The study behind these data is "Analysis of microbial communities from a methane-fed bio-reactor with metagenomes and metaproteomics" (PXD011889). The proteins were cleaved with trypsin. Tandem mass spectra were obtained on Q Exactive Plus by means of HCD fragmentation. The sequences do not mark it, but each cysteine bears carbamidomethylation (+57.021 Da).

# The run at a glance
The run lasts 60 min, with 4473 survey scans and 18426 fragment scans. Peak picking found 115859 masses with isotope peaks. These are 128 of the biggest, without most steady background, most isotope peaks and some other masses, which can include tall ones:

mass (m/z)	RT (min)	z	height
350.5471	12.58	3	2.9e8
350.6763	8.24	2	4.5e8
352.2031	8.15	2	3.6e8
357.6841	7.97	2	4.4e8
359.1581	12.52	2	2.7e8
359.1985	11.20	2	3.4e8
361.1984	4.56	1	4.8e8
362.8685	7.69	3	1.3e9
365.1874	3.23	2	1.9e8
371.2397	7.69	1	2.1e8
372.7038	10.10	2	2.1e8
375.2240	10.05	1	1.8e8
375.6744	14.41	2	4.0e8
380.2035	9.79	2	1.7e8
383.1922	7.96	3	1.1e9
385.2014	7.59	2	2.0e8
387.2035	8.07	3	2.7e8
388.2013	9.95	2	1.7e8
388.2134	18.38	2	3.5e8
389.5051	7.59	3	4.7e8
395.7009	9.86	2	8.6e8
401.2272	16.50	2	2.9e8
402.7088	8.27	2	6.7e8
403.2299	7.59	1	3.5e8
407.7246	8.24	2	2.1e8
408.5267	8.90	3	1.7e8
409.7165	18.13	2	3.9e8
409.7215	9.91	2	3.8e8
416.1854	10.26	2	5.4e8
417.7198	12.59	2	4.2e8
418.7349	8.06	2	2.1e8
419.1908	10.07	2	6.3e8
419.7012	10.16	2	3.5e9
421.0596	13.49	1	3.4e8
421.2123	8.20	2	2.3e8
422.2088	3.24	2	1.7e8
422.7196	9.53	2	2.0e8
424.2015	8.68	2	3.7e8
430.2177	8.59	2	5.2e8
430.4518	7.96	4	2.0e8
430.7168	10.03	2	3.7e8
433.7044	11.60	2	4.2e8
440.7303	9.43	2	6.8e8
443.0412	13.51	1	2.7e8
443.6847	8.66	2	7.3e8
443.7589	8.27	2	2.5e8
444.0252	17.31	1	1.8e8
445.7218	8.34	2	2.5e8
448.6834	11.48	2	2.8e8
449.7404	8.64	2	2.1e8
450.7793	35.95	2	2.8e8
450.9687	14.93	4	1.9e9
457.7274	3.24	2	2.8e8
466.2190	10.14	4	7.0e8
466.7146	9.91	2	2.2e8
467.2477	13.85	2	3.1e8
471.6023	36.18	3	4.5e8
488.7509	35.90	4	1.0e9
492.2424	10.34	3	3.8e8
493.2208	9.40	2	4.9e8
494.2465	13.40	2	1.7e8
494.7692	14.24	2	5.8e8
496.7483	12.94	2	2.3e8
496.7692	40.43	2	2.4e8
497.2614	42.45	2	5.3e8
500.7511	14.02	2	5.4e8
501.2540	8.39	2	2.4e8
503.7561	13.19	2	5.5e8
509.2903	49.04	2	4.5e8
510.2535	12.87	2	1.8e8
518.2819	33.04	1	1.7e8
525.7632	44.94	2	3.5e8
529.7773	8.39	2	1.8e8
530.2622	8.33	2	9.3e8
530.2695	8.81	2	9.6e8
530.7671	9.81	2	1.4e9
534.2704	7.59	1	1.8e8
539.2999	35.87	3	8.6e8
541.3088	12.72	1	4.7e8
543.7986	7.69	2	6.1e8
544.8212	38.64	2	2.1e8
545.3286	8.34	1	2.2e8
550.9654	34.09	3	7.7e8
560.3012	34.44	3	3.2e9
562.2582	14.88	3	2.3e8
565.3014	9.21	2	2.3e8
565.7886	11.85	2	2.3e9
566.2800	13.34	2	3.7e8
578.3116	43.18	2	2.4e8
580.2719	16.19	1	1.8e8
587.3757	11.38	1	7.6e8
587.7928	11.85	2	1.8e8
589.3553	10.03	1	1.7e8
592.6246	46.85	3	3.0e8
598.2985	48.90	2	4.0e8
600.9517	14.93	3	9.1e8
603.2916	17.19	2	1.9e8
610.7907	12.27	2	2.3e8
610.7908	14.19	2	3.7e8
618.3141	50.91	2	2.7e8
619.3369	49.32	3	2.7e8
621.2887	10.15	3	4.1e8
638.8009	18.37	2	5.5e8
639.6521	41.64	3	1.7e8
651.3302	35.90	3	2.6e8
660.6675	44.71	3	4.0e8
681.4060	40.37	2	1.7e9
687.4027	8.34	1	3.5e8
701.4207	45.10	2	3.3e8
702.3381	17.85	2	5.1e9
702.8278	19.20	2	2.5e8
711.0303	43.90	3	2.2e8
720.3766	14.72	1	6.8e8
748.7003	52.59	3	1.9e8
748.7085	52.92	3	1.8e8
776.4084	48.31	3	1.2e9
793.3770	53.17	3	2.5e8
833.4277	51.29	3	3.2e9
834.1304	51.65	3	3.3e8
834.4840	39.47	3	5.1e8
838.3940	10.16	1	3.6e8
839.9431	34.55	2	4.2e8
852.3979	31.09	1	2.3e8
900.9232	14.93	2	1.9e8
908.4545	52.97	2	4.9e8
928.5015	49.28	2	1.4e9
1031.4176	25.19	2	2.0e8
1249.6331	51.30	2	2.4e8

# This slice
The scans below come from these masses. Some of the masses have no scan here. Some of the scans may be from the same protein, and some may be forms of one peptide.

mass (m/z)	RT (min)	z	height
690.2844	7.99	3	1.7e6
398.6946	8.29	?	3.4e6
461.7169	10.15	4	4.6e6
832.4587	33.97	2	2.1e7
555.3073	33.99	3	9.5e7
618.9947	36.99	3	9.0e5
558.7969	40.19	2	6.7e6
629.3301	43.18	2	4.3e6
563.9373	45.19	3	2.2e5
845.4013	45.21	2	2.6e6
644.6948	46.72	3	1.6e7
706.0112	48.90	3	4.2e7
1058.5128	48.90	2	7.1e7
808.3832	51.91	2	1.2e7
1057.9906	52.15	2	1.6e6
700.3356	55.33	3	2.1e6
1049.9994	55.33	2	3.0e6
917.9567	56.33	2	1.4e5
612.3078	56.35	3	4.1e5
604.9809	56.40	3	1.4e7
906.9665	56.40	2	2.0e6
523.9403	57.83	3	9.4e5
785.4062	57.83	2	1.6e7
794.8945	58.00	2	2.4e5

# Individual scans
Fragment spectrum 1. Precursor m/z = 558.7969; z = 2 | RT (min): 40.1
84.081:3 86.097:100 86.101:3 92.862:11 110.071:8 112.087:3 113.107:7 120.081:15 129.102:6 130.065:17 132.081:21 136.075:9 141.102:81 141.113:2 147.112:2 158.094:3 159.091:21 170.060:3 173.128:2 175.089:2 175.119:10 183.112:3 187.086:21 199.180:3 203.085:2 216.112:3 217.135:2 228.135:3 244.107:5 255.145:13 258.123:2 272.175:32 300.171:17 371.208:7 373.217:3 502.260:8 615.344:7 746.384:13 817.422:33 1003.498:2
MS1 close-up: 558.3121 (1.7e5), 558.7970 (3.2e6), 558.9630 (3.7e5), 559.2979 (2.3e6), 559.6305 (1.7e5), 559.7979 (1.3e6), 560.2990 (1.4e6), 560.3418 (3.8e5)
Assigned peaks: y1 (175.119) | y2 (272.175) | y3 (373.217) | y4 (502.260) | y6 (746.384) | y7 (817.422) | y8 (1003.498) | b2 (300.171) | b3 (371.208) | y1-NH3 (158.094) | y2-NH3 (255.145) | internal AM-CO (175.089) | internal AM (203.085) | internal WA (258.123) | L/I immonium (86.097) | R-NH3 immonium (112.087) | W immonium (159.091)
Interpretation: LWAMIETPR
Reliability: 99%
Close rivals: nothing close
From: CoA ester lyase (F7D13_09295, A0ABX6EJU0, Methylocystis rosea)

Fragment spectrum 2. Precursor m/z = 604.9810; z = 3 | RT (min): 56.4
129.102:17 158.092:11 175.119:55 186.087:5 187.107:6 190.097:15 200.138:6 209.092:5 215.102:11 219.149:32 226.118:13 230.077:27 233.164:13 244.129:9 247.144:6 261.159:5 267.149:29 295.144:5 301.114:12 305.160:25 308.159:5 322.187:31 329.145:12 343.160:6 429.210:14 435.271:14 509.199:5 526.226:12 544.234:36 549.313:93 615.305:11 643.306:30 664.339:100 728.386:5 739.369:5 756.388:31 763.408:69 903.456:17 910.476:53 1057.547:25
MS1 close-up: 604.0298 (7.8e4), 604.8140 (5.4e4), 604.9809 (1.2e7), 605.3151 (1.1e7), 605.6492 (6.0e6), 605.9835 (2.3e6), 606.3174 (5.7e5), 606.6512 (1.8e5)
Assigned peaks: y1 (175.119) | y2 (322.187) | y3 (435.271) | y4 (549.313) | y5 (664.339) | y6 (763.408) | y7 (910.476) | y8 (1057.547) | b2 (244.129) | b4 (429.210) | b5 (544.234) | b6 (643.306) | b7 (756.388) | b8 (903.456) | y1-NH3 (158.092) | y2-NH3 (305.160) | b2-H2O (226.118) | b5-H2O (526.226) | a6 (615.305) | internal GQ (186.087) | internal DV-CO (187.107) | internal DV (215.102) | internal FV-CO (219.149) | internal DN (230.077) | internal LF-CO (233.164) | internal FV (247.144) | internal LF (261.159) | internal FF-CO (267.149) | internal FF (295.144) | internal GQD (301.114) | internal VDN (329.145) | internal QDV (343.160)
Interpretation: DKGQDVLFFVDNIFR
Reliability: 99%
Close rivals: nothing close
From: ATP synthase subunit beta (atpD, A0A9W6GXF4, Methylocystis echinoides)

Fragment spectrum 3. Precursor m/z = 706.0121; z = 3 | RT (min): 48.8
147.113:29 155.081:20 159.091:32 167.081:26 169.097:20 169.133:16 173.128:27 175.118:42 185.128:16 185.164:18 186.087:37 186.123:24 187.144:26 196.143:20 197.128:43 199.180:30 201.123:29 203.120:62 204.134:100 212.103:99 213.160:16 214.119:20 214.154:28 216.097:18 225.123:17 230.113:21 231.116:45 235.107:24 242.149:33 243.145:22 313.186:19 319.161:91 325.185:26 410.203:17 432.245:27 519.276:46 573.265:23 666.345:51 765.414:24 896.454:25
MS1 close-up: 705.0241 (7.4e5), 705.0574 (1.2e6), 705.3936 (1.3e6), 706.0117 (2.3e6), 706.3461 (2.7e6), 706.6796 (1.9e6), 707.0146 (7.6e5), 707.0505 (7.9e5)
Assigned peaks: y1 (147.113) | y2 (204.134) | y3 (319.161) | y4 (432.245) | y5 (519.276) | y6 (666.345) | y7 (765.414) | y8 (896.454) | b2 (242.149) | b3 (313.186) | y2-H2O (186.123) | b2-NH3 (225.123) | b4-NH3 (410.203) | b5-NH3 (573.265) | a2 (214.154) | internal SL-CO (173.128) | internal LA (185.128) | internal AN (186.087) | internal SL (201.123) | internal VM-CO (203.120) | internal TQ-H2O (212.103) | internal GGV (214.119) | internal TQ (230.113) | internal VM (231.116) | internal FS (235.107)
Interpretation: QLANYTQMGGGVMVFSLDGK
Reliability: 99%
Close rivals: nothing close
From: PQQ-dependent dehydrogenase, methanol/ethanol family (F7D13_08115, A0ABX6EHT5, Methylocystis rosea)

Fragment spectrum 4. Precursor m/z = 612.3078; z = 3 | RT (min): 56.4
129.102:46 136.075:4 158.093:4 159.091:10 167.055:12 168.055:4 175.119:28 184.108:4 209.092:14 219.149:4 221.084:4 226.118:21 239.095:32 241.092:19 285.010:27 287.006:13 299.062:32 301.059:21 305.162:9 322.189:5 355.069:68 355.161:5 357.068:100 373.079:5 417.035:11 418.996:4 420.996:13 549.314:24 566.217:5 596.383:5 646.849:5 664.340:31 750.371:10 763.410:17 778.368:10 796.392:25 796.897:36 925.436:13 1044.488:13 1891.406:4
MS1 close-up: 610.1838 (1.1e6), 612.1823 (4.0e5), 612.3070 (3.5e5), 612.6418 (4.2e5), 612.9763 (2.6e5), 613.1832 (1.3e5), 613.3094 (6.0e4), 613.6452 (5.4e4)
Compared with scan 2, this peptide measures about 21.98 Da heavier. The peaks in common include scan 2's y1, y2, y4, y5 and y6. Shifted by that mass: scan 2's b5 to 566.217, b7 to 778.368, b8 to 925.436.
Assigned peaks: y1 (175.119) | y2 (322.189) | y4 (549.314) | y5 (664.340) | y6 (763.410) | y13++ (796.392) | b5 (566.217) | b7 (778.368) | b8 (925.436) | y1-NH3 (158.093) | y2-NH3 (305.162) | b2-H2O (226.118) | a7 (750.371) | y13++ 13C (796.897)
Interpretation: DKGQDVLFFVDNIFR and a sodium ion in place of a proton (+21.982 Da), position not fixed by the fragments
Reliability: 90%
Close rivals: nothing close
From: ATP synthase subunit beta (atpD, A0A9W6GXF4, Methylocystis echinoides)

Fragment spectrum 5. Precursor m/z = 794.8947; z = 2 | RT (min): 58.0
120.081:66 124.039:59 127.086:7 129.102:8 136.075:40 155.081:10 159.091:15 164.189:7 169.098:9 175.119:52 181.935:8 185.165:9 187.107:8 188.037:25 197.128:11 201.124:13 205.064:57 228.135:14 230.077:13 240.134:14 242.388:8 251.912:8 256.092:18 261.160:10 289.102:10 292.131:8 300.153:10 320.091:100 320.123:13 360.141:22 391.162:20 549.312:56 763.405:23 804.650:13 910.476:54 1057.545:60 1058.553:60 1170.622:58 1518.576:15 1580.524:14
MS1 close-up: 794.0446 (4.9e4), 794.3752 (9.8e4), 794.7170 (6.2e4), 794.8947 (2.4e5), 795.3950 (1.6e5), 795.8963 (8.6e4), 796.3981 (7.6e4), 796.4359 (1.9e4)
Assigned peaks: y1 (175.119) | y4 (549.312) | y6 (763.405) | y7 (910.476) | y8 (1057.545) | y9 (1170.622) | b2 (205.064) | b3 (320.091) | b3-CH4SO (256.092) | internal NI (228.135) | internal DN (230.077) | internal LF (261.160) | F immonium (120.081) | y8 13C (1058.553)
Interpretation: GM[Oxidation]DVLFFVDNIFR
Reliability: 99%
Close rivals: nothing close
From: a variant or close relative of ATP synthase subunit beta (atpD, A0A9W6GXF4, Methylocystis echinoides)

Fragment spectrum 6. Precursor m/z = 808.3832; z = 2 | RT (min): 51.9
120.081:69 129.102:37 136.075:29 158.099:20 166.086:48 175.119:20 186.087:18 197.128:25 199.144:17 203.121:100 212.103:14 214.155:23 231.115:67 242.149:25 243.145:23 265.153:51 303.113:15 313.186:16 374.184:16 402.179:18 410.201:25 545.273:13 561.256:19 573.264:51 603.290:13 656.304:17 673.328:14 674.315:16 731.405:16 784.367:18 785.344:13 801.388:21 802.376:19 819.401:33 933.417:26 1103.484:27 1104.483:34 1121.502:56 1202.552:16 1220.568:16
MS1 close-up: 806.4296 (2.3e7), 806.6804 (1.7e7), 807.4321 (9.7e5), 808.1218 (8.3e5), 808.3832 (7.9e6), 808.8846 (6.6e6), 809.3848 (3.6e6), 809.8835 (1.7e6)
Compared with scan 3, the neutral mass is about 500.26 Da lighter. Shared peaks include scan 3's b2 and b3. Shifted by that mass: that scan's y6 to 166.086 (y1 here), y7 to 265.153 (y2 here).
Assigned peaks: y1 (166.086) | y2 (265.153) | b2 (242.149) | b3 (313.186) | b7 (819.401) | b11 (1121.502) | b12 (1220.568) | b4-NH3 (410.201) | b5-NH3 (573.264) | b6-H2O (673.328) | b6-NH3 (674.315) | b7-H2O (801.388) | b7-NH3 (802.376) | b8-NH3 (933.417) | b11-H2O (1103.484) | b11-NH3 (1104.483) | b12-H2O (1202.552) | a2 (214.155) | internal AN (186.087) | internal VM-CO (203.121) | internal VM (231.115) | internal MGGG (303.113) | F immonium (120.081) | Y immonium (136.075)
Interpretation: QLANYTQMGGGVMVF
Reliability: 99%
Close rivals: nothing close
From: PQQ-dependent dehydrogenase, methanol/ethanol family (F7D13_08115, A0ABX6EHT5, Methylocystis rosea)

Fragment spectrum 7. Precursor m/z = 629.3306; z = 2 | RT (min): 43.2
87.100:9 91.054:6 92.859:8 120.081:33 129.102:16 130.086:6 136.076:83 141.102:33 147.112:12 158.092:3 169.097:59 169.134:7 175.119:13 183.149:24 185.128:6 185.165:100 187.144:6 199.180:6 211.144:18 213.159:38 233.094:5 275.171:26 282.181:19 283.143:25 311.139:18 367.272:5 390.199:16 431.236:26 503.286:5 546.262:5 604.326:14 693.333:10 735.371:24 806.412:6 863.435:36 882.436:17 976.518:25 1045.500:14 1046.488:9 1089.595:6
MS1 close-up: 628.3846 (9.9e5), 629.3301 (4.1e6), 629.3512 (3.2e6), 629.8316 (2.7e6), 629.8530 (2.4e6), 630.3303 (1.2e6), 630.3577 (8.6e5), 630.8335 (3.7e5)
Assigned peaks: y1 (147.112) | y3 (275.171) | y4 (390.199) | y5 (503.286) | y6 (604.326) | y7 (735.371) | y8 (882.436) | y9 (1045.500) | b2 (213.159) | y1-H2O (129.102) | y1-NH3 (130.086) | a2 (185.165) | internal MT (233.094) | internal YF-CO (283.143) | internal YF (311.139) | F immonium (120.081) | Y immonium (136.076)
Interpretation: LVYFMTIDGAK
Reliability: 99%
Close rivals: nothing close
From: 3-hydroxyacyl-[acyl-carrier-protein] dehydratase FabZ (fabZ, A0A9W6GVT0, Methylocystis echinoides)

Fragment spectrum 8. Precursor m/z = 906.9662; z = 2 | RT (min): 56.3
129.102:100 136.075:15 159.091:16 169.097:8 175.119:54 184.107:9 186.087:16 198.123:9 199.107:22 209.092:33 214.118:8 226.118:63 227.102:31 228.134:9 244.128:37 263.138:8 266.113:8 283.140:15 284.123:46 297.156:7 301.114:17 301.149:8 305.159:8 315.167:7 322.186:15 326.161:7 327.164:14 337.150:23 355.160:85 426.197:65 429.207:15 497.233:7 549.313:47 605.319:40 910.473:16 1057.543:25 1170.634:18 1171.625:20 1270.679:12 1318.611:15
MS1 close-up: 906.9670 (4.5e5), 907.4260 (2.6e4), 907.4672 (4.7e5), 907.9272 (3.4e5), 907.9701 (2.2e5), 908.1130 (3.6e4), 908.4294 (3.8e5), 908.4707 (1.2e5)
Same neutral mass as scan 2, in a different charge state and at about the same time. Recurring here: scan 2's b2, b4, y1, y2, y4, y7 and y8.
Assigned peaks: y1 (175.119) | y2 (322.186) | y4 (549.313) | y7 (910.473) | y8 (1057.543) | y9 (1170.634) | b2 (244.128) | b3 (301.149) | b4 (429.207) | y2-NH3 (305.159) | b2-H2O (226.118) | b2-NH3 (227.102) | b3-H2O (283.140) | b3-NH3 (284.123) | internal GQ (186.087) | internal NI (228.134) | internal GQD (301.114)
Interpretation: DKGQDVLFFVDNIFR
Reliability: 99%
Close rivals: nothing close
From: ATP synthase subunit beta (atpD, A0A9W6GXF4, Methylocystis echinoides)

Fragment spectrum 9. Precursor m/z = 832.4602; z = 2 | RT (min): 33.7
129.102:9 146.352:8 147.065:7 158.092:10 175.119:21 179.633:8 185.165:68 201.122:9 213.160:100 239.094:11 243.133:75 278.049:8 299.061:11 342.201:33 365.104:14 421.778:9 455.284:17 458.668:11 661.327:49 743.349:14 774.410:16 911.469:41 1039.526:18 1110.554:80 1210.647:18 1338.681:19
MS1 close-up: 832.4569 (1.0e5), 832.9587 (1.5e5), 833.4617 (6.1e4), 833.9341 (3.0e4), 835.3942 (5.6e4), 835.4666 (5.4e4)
Assigned peaks: y1 (175.119) | y6 (661.327) | y7 (774.410) | y8 (911.469) | y9 (1039.526) | y10 (1110.554) | y12 (1338.681) | b2 (213.160) | b4 (455.284) | y1-NH3 (158.092) | a2 (185.165) | internal LE (243.133) | internal VLE (342.201)
Interpretation: LVLEVAQHLGENSVR
Reliability: 99%
Close rivals: nothing close
From: ATP synthase subunit beta (atpD, A0A9W6GXF4, Methylocystis echinoides)

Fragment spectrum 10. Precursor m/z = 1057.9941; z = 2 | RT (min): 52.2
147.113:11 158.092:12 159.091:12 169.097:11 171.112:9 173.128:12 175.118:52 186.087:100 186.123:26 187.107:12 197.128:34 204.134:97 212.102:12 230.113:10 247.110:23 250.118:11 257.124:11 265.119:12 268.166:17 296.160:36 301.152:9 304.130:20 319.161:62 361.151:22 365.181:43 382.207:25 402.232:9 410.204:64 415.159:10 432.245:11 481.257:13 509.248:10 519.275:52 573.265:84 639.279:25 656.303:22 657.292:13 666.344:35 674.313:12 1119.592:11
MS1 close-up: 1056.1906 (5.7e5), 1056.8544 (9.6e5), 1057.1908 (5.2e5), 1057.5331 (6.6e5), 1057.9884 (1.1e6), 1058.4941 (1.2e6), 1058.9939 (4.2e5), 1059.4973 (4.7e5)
Relative to scan 3, the neutral mass is about 1.04 Da lighter. Shared peaks include that scan's y1, y2, y3, y4, y5 and y6.
Assigned peaks: y1 (147.113) | y2 (204.134) | y3 (319.161) | y4 (432.245) | y5 (519.275) | y6 (666.344) | b3 (296.160) | b4 (410.204) | b5 (573.265) | b6 (674.313) | y2-H2O (186.123) | y2-NH3 (187.107) | y3-H2O (301.152) | b6-H2O (656.303) | b6-NH3 (657.292) | a2 (197.128) | a3 (268.166) | a4 (382.207) | internal AN-CO (158.092) | internal AN (186.087) | internal TQ-H2O (212.102) | internal TQ (230.113) | internal YT-H2O (247.110) | internal YT (265.119)
Interpretation: [Gln->pyro-Glu]-QLANYTQM[Oxidation]GGGVMVFSLDGK
Reliability: 50%
Close rivals: [Gln->pyro-Glu]-QLANYTQMGGGVM[Oxidation]VFSLDGK (prob. 50%)
Same sequence; the site is what is uncertain.
From: PQQ-dependent dehydrogenase, methanol/ethanol family (F7D13_08115, A0ABX6EHT5, Methylocystis rosea)

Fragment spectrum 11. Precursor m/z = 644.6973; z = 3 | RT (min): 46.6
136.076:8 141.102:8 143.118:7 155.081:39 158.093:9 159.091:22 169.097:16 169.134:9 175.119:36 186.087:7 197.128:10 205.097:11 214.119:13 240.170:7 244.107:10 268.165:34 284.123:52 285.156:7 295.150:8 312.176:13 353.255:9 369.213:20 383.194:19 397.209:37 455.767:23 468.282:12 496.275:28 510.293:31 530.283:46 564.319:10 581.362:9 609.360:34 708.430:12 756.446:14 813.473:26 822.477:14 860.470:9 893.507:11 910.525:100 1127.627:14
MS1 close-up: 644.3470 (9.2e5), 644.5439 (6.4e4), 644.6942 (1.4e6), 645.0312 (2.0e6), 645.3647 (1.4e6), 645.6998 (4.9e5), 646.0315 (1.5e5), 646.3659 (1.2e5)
Assigned peaks: y1 (175.119) | y2 (312.176) | y4 (530.283) | y6 (756.446) | y7 (813.473) | y8 (910.525) | y8++ (455.767) | b2 (197.128) | b3 (268.165) | b4 (383.194) | b5 (496.275) | b6 (609.360) | b7 (708.430) | b8 (822.477) | b9 (893.507) | y1-NH3 (158.093) | y2-NH3 (295.150) | a2 (169.134) | a3 (240.170) | a5 (468.282) | a6 (581.362) | internal PA-CO (141.102) | internal PG (155.081) | internal PA (169.097) | internal NA (186.087) | internal VN (214.119) | internal PAD (284.123) | internal VNA (285.156) | internal PADI (397.209) | internal PADII (510.293)
Interpretation: VPADIIVNAEPGLIFAHR
Reliability: 98%
Close rivals: nothing close
From: Carbonic anhydrase (LMG27198_12240, A0A9W6GSD2, Methylocystis echinoides)

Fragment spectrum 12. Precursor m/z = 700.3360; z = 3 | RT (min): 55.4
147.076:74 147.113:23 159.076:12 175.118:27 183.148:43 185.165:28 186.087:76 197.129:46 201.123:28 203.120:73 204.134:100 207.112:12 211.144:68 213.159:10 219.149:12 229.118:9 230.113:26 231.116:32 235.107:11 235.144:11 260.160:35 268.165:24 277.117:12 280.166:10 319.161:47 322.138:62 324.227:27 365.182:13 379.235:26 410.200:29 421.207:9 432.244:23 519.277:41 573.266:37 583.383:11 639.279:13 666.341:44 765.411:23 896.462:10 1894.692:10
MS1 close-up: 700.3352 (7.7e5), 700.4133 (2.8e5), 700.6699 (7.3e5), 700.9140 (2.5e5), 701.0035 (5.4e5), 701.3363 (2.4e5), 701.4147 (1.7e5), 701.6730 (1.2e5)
Relative to scan 3, this peptide measures about 17.03 Da lighter. Recurring here: scan 3's y1, y2, y3, y4, y5, y6, y7 and y8.
Assigned peaks: y1 (147.113) | y2 (204.134) | y3 (319.161) | y4 (432.244) | y5 (519.277) | y6 (666.341) | y7 (765.411) | y8 (896.462) | b4 (410.200) | b5 (573.266) | b2-H2O (207.112) | a2 (197.129) | a3 (268.165)
Interpretation: [Gln->pyro-Glu]-QLANYTQMGGGVMVFSLDGK
Reliability: 99%
Close rivals: nothing close
From: PQQ-dependent dehydrogenase, methanol/ethanol family (F7D13_08115, A0ABX6EHT5, Methylocystis rosea)

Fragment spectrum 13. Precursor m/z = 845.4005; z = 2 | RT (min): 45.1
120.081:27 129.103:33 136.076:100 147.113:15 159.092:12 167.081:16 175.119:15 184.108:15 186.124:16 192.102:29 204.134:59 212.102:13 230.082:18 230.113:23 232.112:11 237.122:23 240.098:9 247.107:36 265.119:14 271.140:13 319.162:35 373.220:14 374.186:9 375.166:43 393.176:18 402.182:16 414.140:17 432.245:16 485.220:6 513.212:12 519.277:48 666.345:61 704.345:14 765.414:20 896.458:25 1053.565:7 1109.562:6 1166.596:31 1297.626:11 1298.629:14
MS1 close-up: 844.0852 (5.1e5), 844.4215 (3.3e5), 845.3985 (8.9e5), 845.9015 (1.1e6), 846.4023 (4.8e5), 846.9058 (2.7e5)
Relative to scan 3, the neutral mass is about 426.23 Da lighter. The peaks in common include scan 3's y1, y2, y3, y4, y5, y6, y7 and y8.
Assigned peaks: y1 (147.113) | y2 (204.134) | y3 (319.162) | y4 (432.245) | y5 (519.277) | y6 (666.345) | y7 (765.414) | y8 (896.458) | y11 (1109.562) | y12 (1166.596) | y13 (1297.626) | b2 (265.119) | b3 (393.176) | y1-H2O (129.103) | y2-H2O (186.124) | y14-H2O++ (704.345) | b2-H2O (247.107) | b3-H2O (375.166) | a2 (237.122) | internal TQ-H2O (212.102) | internal TQ (230.113) | internal GGGV (271.140) | F immonium (120.081) | Y immonium (136.076) | y13 13C (1298.629)
Interpretation: YTQMGGGVMVFSLDGK
Reliability: 99%
Close rivals: nothing close
From: PQQ-dependent dehydrogenase, methanol/ethanol family (F7D13_08115, A0ABX6EHT5, Methylocystis rosea)

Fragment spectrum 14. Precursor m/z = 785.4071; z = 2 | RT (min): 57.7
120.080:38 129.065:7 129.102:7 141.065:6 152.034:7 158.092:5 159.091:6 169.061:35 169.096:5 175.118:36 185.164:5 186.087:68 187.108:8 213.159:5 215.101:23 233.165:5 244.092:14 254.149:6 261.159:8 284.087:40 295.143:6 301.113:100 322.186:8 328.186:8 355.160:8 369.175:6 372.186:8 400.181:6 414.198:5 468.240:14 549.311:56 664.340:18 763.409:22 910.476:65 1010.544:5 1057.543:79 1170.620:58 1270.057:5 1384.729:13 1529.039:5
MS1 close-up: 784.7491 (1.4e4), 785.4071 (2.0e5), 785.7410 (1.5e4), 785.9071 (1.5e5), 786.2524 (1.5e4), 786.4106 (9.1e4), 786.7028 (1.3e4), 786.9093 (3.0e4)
Relative to scan 8, the neutral mass is about 243.12 Da lighter. The peaks in common include that scan's y1, y2, y4, y7, y8 and y9. Moved by the same mass: that scan's b4 to 186.087 (b2 here).
Assigned peaks: y1 (175.118) | y2 (322.186) | y4 (549.311) | y5 (664.340) | y6 (763.409) | y7 (910.476) | y8 (1057.543) | y9 (1170.620) | y11 (1384.729) | b2 (186.087) | b3 (301.113) | b4 (400.181) | b2-NH3 (169.061) | b3-NH3 (284.087) | a2 (158.092) | a4 (372.186) | internal VL-CO (185.164) | internal DV-CO (187.108) | internal VL (213.159) | internal DV (215.101) | internal LF-CO (233.165) | internal QD (244.092) | internal LF (261.159) | internal FF (295.143) | internal DVL (328.186) | F immonium (120.080)
Interpretation: GQDVLFFVDNIFR
Reliability: 99%
Close rivals: nothing close
From: ATP synthase subunit beta (atpD, A0A9W6GXF4, Methylocystis echinoides)

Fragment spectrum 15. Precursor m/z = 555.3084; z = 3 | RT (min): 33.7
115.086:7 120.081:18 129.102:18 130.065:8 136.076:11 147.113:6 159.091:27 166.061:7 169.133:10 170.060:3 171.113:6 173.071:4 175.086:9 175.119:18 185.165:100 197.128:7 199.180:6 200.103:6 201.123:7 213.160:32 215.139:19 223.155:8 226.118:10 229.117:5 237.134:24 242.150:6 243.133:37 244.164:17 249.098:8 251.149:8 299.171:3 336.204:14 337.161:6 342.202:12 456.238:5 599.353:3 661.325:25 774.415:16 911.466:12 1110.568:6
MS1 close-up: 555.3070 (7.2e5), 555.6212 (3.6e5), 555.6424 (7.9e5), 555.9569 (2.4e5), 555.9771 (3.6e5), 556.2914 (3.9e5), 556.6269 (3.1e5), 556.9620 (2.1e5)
Same neutral mass as scan 9, at another charge and at about the same time. Recurring here: scan 9's b2, y1, y6, y7, y8 and y10.
Assigned peaks: y1 (175.119) | y6 (661.325) | y7 (774.415) | y8 (911.466) | y8++ (456.238) | y10 (1110.568) | b2 (213.160) | a2 (185.165) | internal VAQ (299.171) | internal AQH (337.161) | internal VLE (342.202)
Interpretation: LVLEVAQHLGENSVR
Reliability: 90%
Close rivals: nothing close
From: ATP synthase subunit beta (atpD, A0A9W6GXF4, Methylocystis echinoides)

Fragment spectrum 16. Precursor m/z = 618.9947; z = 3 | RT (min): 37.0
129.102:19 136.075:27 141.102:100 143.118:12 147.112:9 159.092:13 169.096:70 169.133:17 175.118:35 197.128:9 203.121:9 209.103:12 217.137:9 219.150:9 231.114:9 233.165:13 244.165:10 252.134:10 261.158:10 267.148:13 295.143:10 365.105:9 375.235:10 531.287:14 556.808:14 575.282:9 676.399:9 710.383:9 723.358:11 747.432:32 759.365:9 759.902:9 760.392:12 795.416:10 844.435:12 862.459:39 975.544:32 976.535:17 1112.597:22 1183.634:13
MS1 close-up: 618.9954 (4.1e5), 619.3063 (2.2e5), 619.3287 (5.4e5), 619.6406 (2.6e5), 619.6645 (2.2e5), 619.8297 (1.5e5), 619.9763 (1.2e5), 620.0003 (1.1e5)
Assigned peaks: y1 (175.118) | y3 (375.235) | y6 (676.399) | y7 (747.432) | y8 (862.459) | y9 (975.544) | y10 (1112.597) | y10++ (556.808) | y11 (1183.634) | y14++ (759.902) | y15++ (795.416) | b2 (169.096) | a2 (141.102) | internal AH (209.103) | internal PATSFA (575.282)
Interpretation: PAPATSFAHLDATTVLSR
Reliability: 99%
Close rivals: nothing close
From: ATP synthase subunit beta (atpD, A0A9W6GXF4, Methylocystis echinoides)

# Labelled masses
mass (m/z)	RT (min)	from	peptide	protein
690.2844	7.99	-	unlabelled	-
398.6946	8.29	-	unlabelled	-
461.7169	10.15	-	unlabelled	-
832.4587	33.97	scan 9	LVLEVAQHLGENSVR	atpD
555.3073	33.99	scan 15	LVLEVAQHLGENSVR	atpD
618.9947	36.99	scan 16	PAPATSFAHLDATTVLSR	atpD
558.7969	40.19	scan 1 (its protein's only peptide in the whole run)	LWAMIETPR	CoA ester lyase (A0ABX6EJU0) (rests on one peptide)
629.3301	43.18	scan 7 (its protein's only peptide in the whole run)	LVYFMTIDGAK	fabZ (rests on one peptide)
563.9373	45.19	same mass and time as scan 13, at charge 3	YTQMGGGVMVFSLDGK	PQQ-dependent dehydrogenase, methanol/ethanol family (A0ABX6EHT5)
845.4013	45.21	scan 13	YTQMGGGVMVFSLDGK	PQQ-dependent dehydrogenase, methanol/ethanol family (A0ABX6EHT5)
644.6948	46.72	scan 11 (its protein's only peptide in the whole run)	VPADIIVNAEPGLIFAHR	Carbonic anhydrase (A0A9W6GSD2) (rests on one peptide)
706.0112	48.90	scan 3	QLANYTQMGGGVMVFSLDGK	PQQ-dependent dehydrogenase, methanol/ethanol family (A0ABX6EHT5)
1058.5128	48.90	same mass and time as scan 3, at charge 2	QLANYTQMGGGVMVFSLDGK	PQQ-dependent dehydrogenase, methanol/ethanol family (A0ABX6EHT5)
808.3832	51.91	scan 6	QLANYTQMGGGVMVF	PQQ-dependent dehydrogenase, methanol/ethanol family (A0ABX6EHT5)
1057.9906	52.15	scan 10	[Gln->pyro-Glu]-QLANYTQM[Oxidation]GGGVMVFSLDGK (site uncertain)	PQQ-dependent dehydrogenase, methanol/ethanol family (A0ABX6EHT5)
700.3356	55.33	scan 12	[Gln->pyro-Glu]-QLANYTQMGGGVMVFSLDGK	PQQ-dependent dehydrogenase, methanol/ethanol family (A0ABX6EHT5)
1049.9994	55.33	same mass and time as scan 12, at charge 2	[Gln->pyro-Glu]-QLANYTQMGGGVMVFSLDGK	PQQ-dependent dehydrogenase, methanol/ethanol family (A0ABX6EHT5)
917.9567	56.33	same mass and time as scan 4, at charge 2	DKGQDVLFFVDNIFR plus a sodium ion in place of a proton (+21.982 Da), site not determined	atpD
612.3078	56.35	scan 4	DKGQDVLFFVDNIFR with a sodium ion in place of a proton (+21.982 Da) (unlocalised)	atpD
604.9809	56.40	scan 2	DKGQDVLFFVDNIFR	atpD
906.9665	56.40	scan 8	DKGQDVLFFVDNIFR	atpD
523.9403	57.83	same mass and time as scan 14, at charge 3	GQDVLFFVDNIFR	atpD
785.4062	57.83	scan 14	GQDVLFFVDNIFR	atpD
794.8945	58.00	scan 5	GM[Oxidation]DVLFFVDNIFR	a variant or close relative of atpD

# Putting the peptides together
- Scans 2, 4, 5, 8, 9, 14, 15 and 16: 5 peptides of ATP synthase subunit beta (atpD, A0A9W6GXF4, Methylocystis echinoides) or of its close relatives.
- Scans 3, 6, 10, 12 and 13: 3 peptides of PQQ-dependent dehydrogenase, methanol/ethanol family (F7D13_08115, A0ABX6EHT5, Methylocystis rosea). These scans cover residues 591-610 of its 624 residues.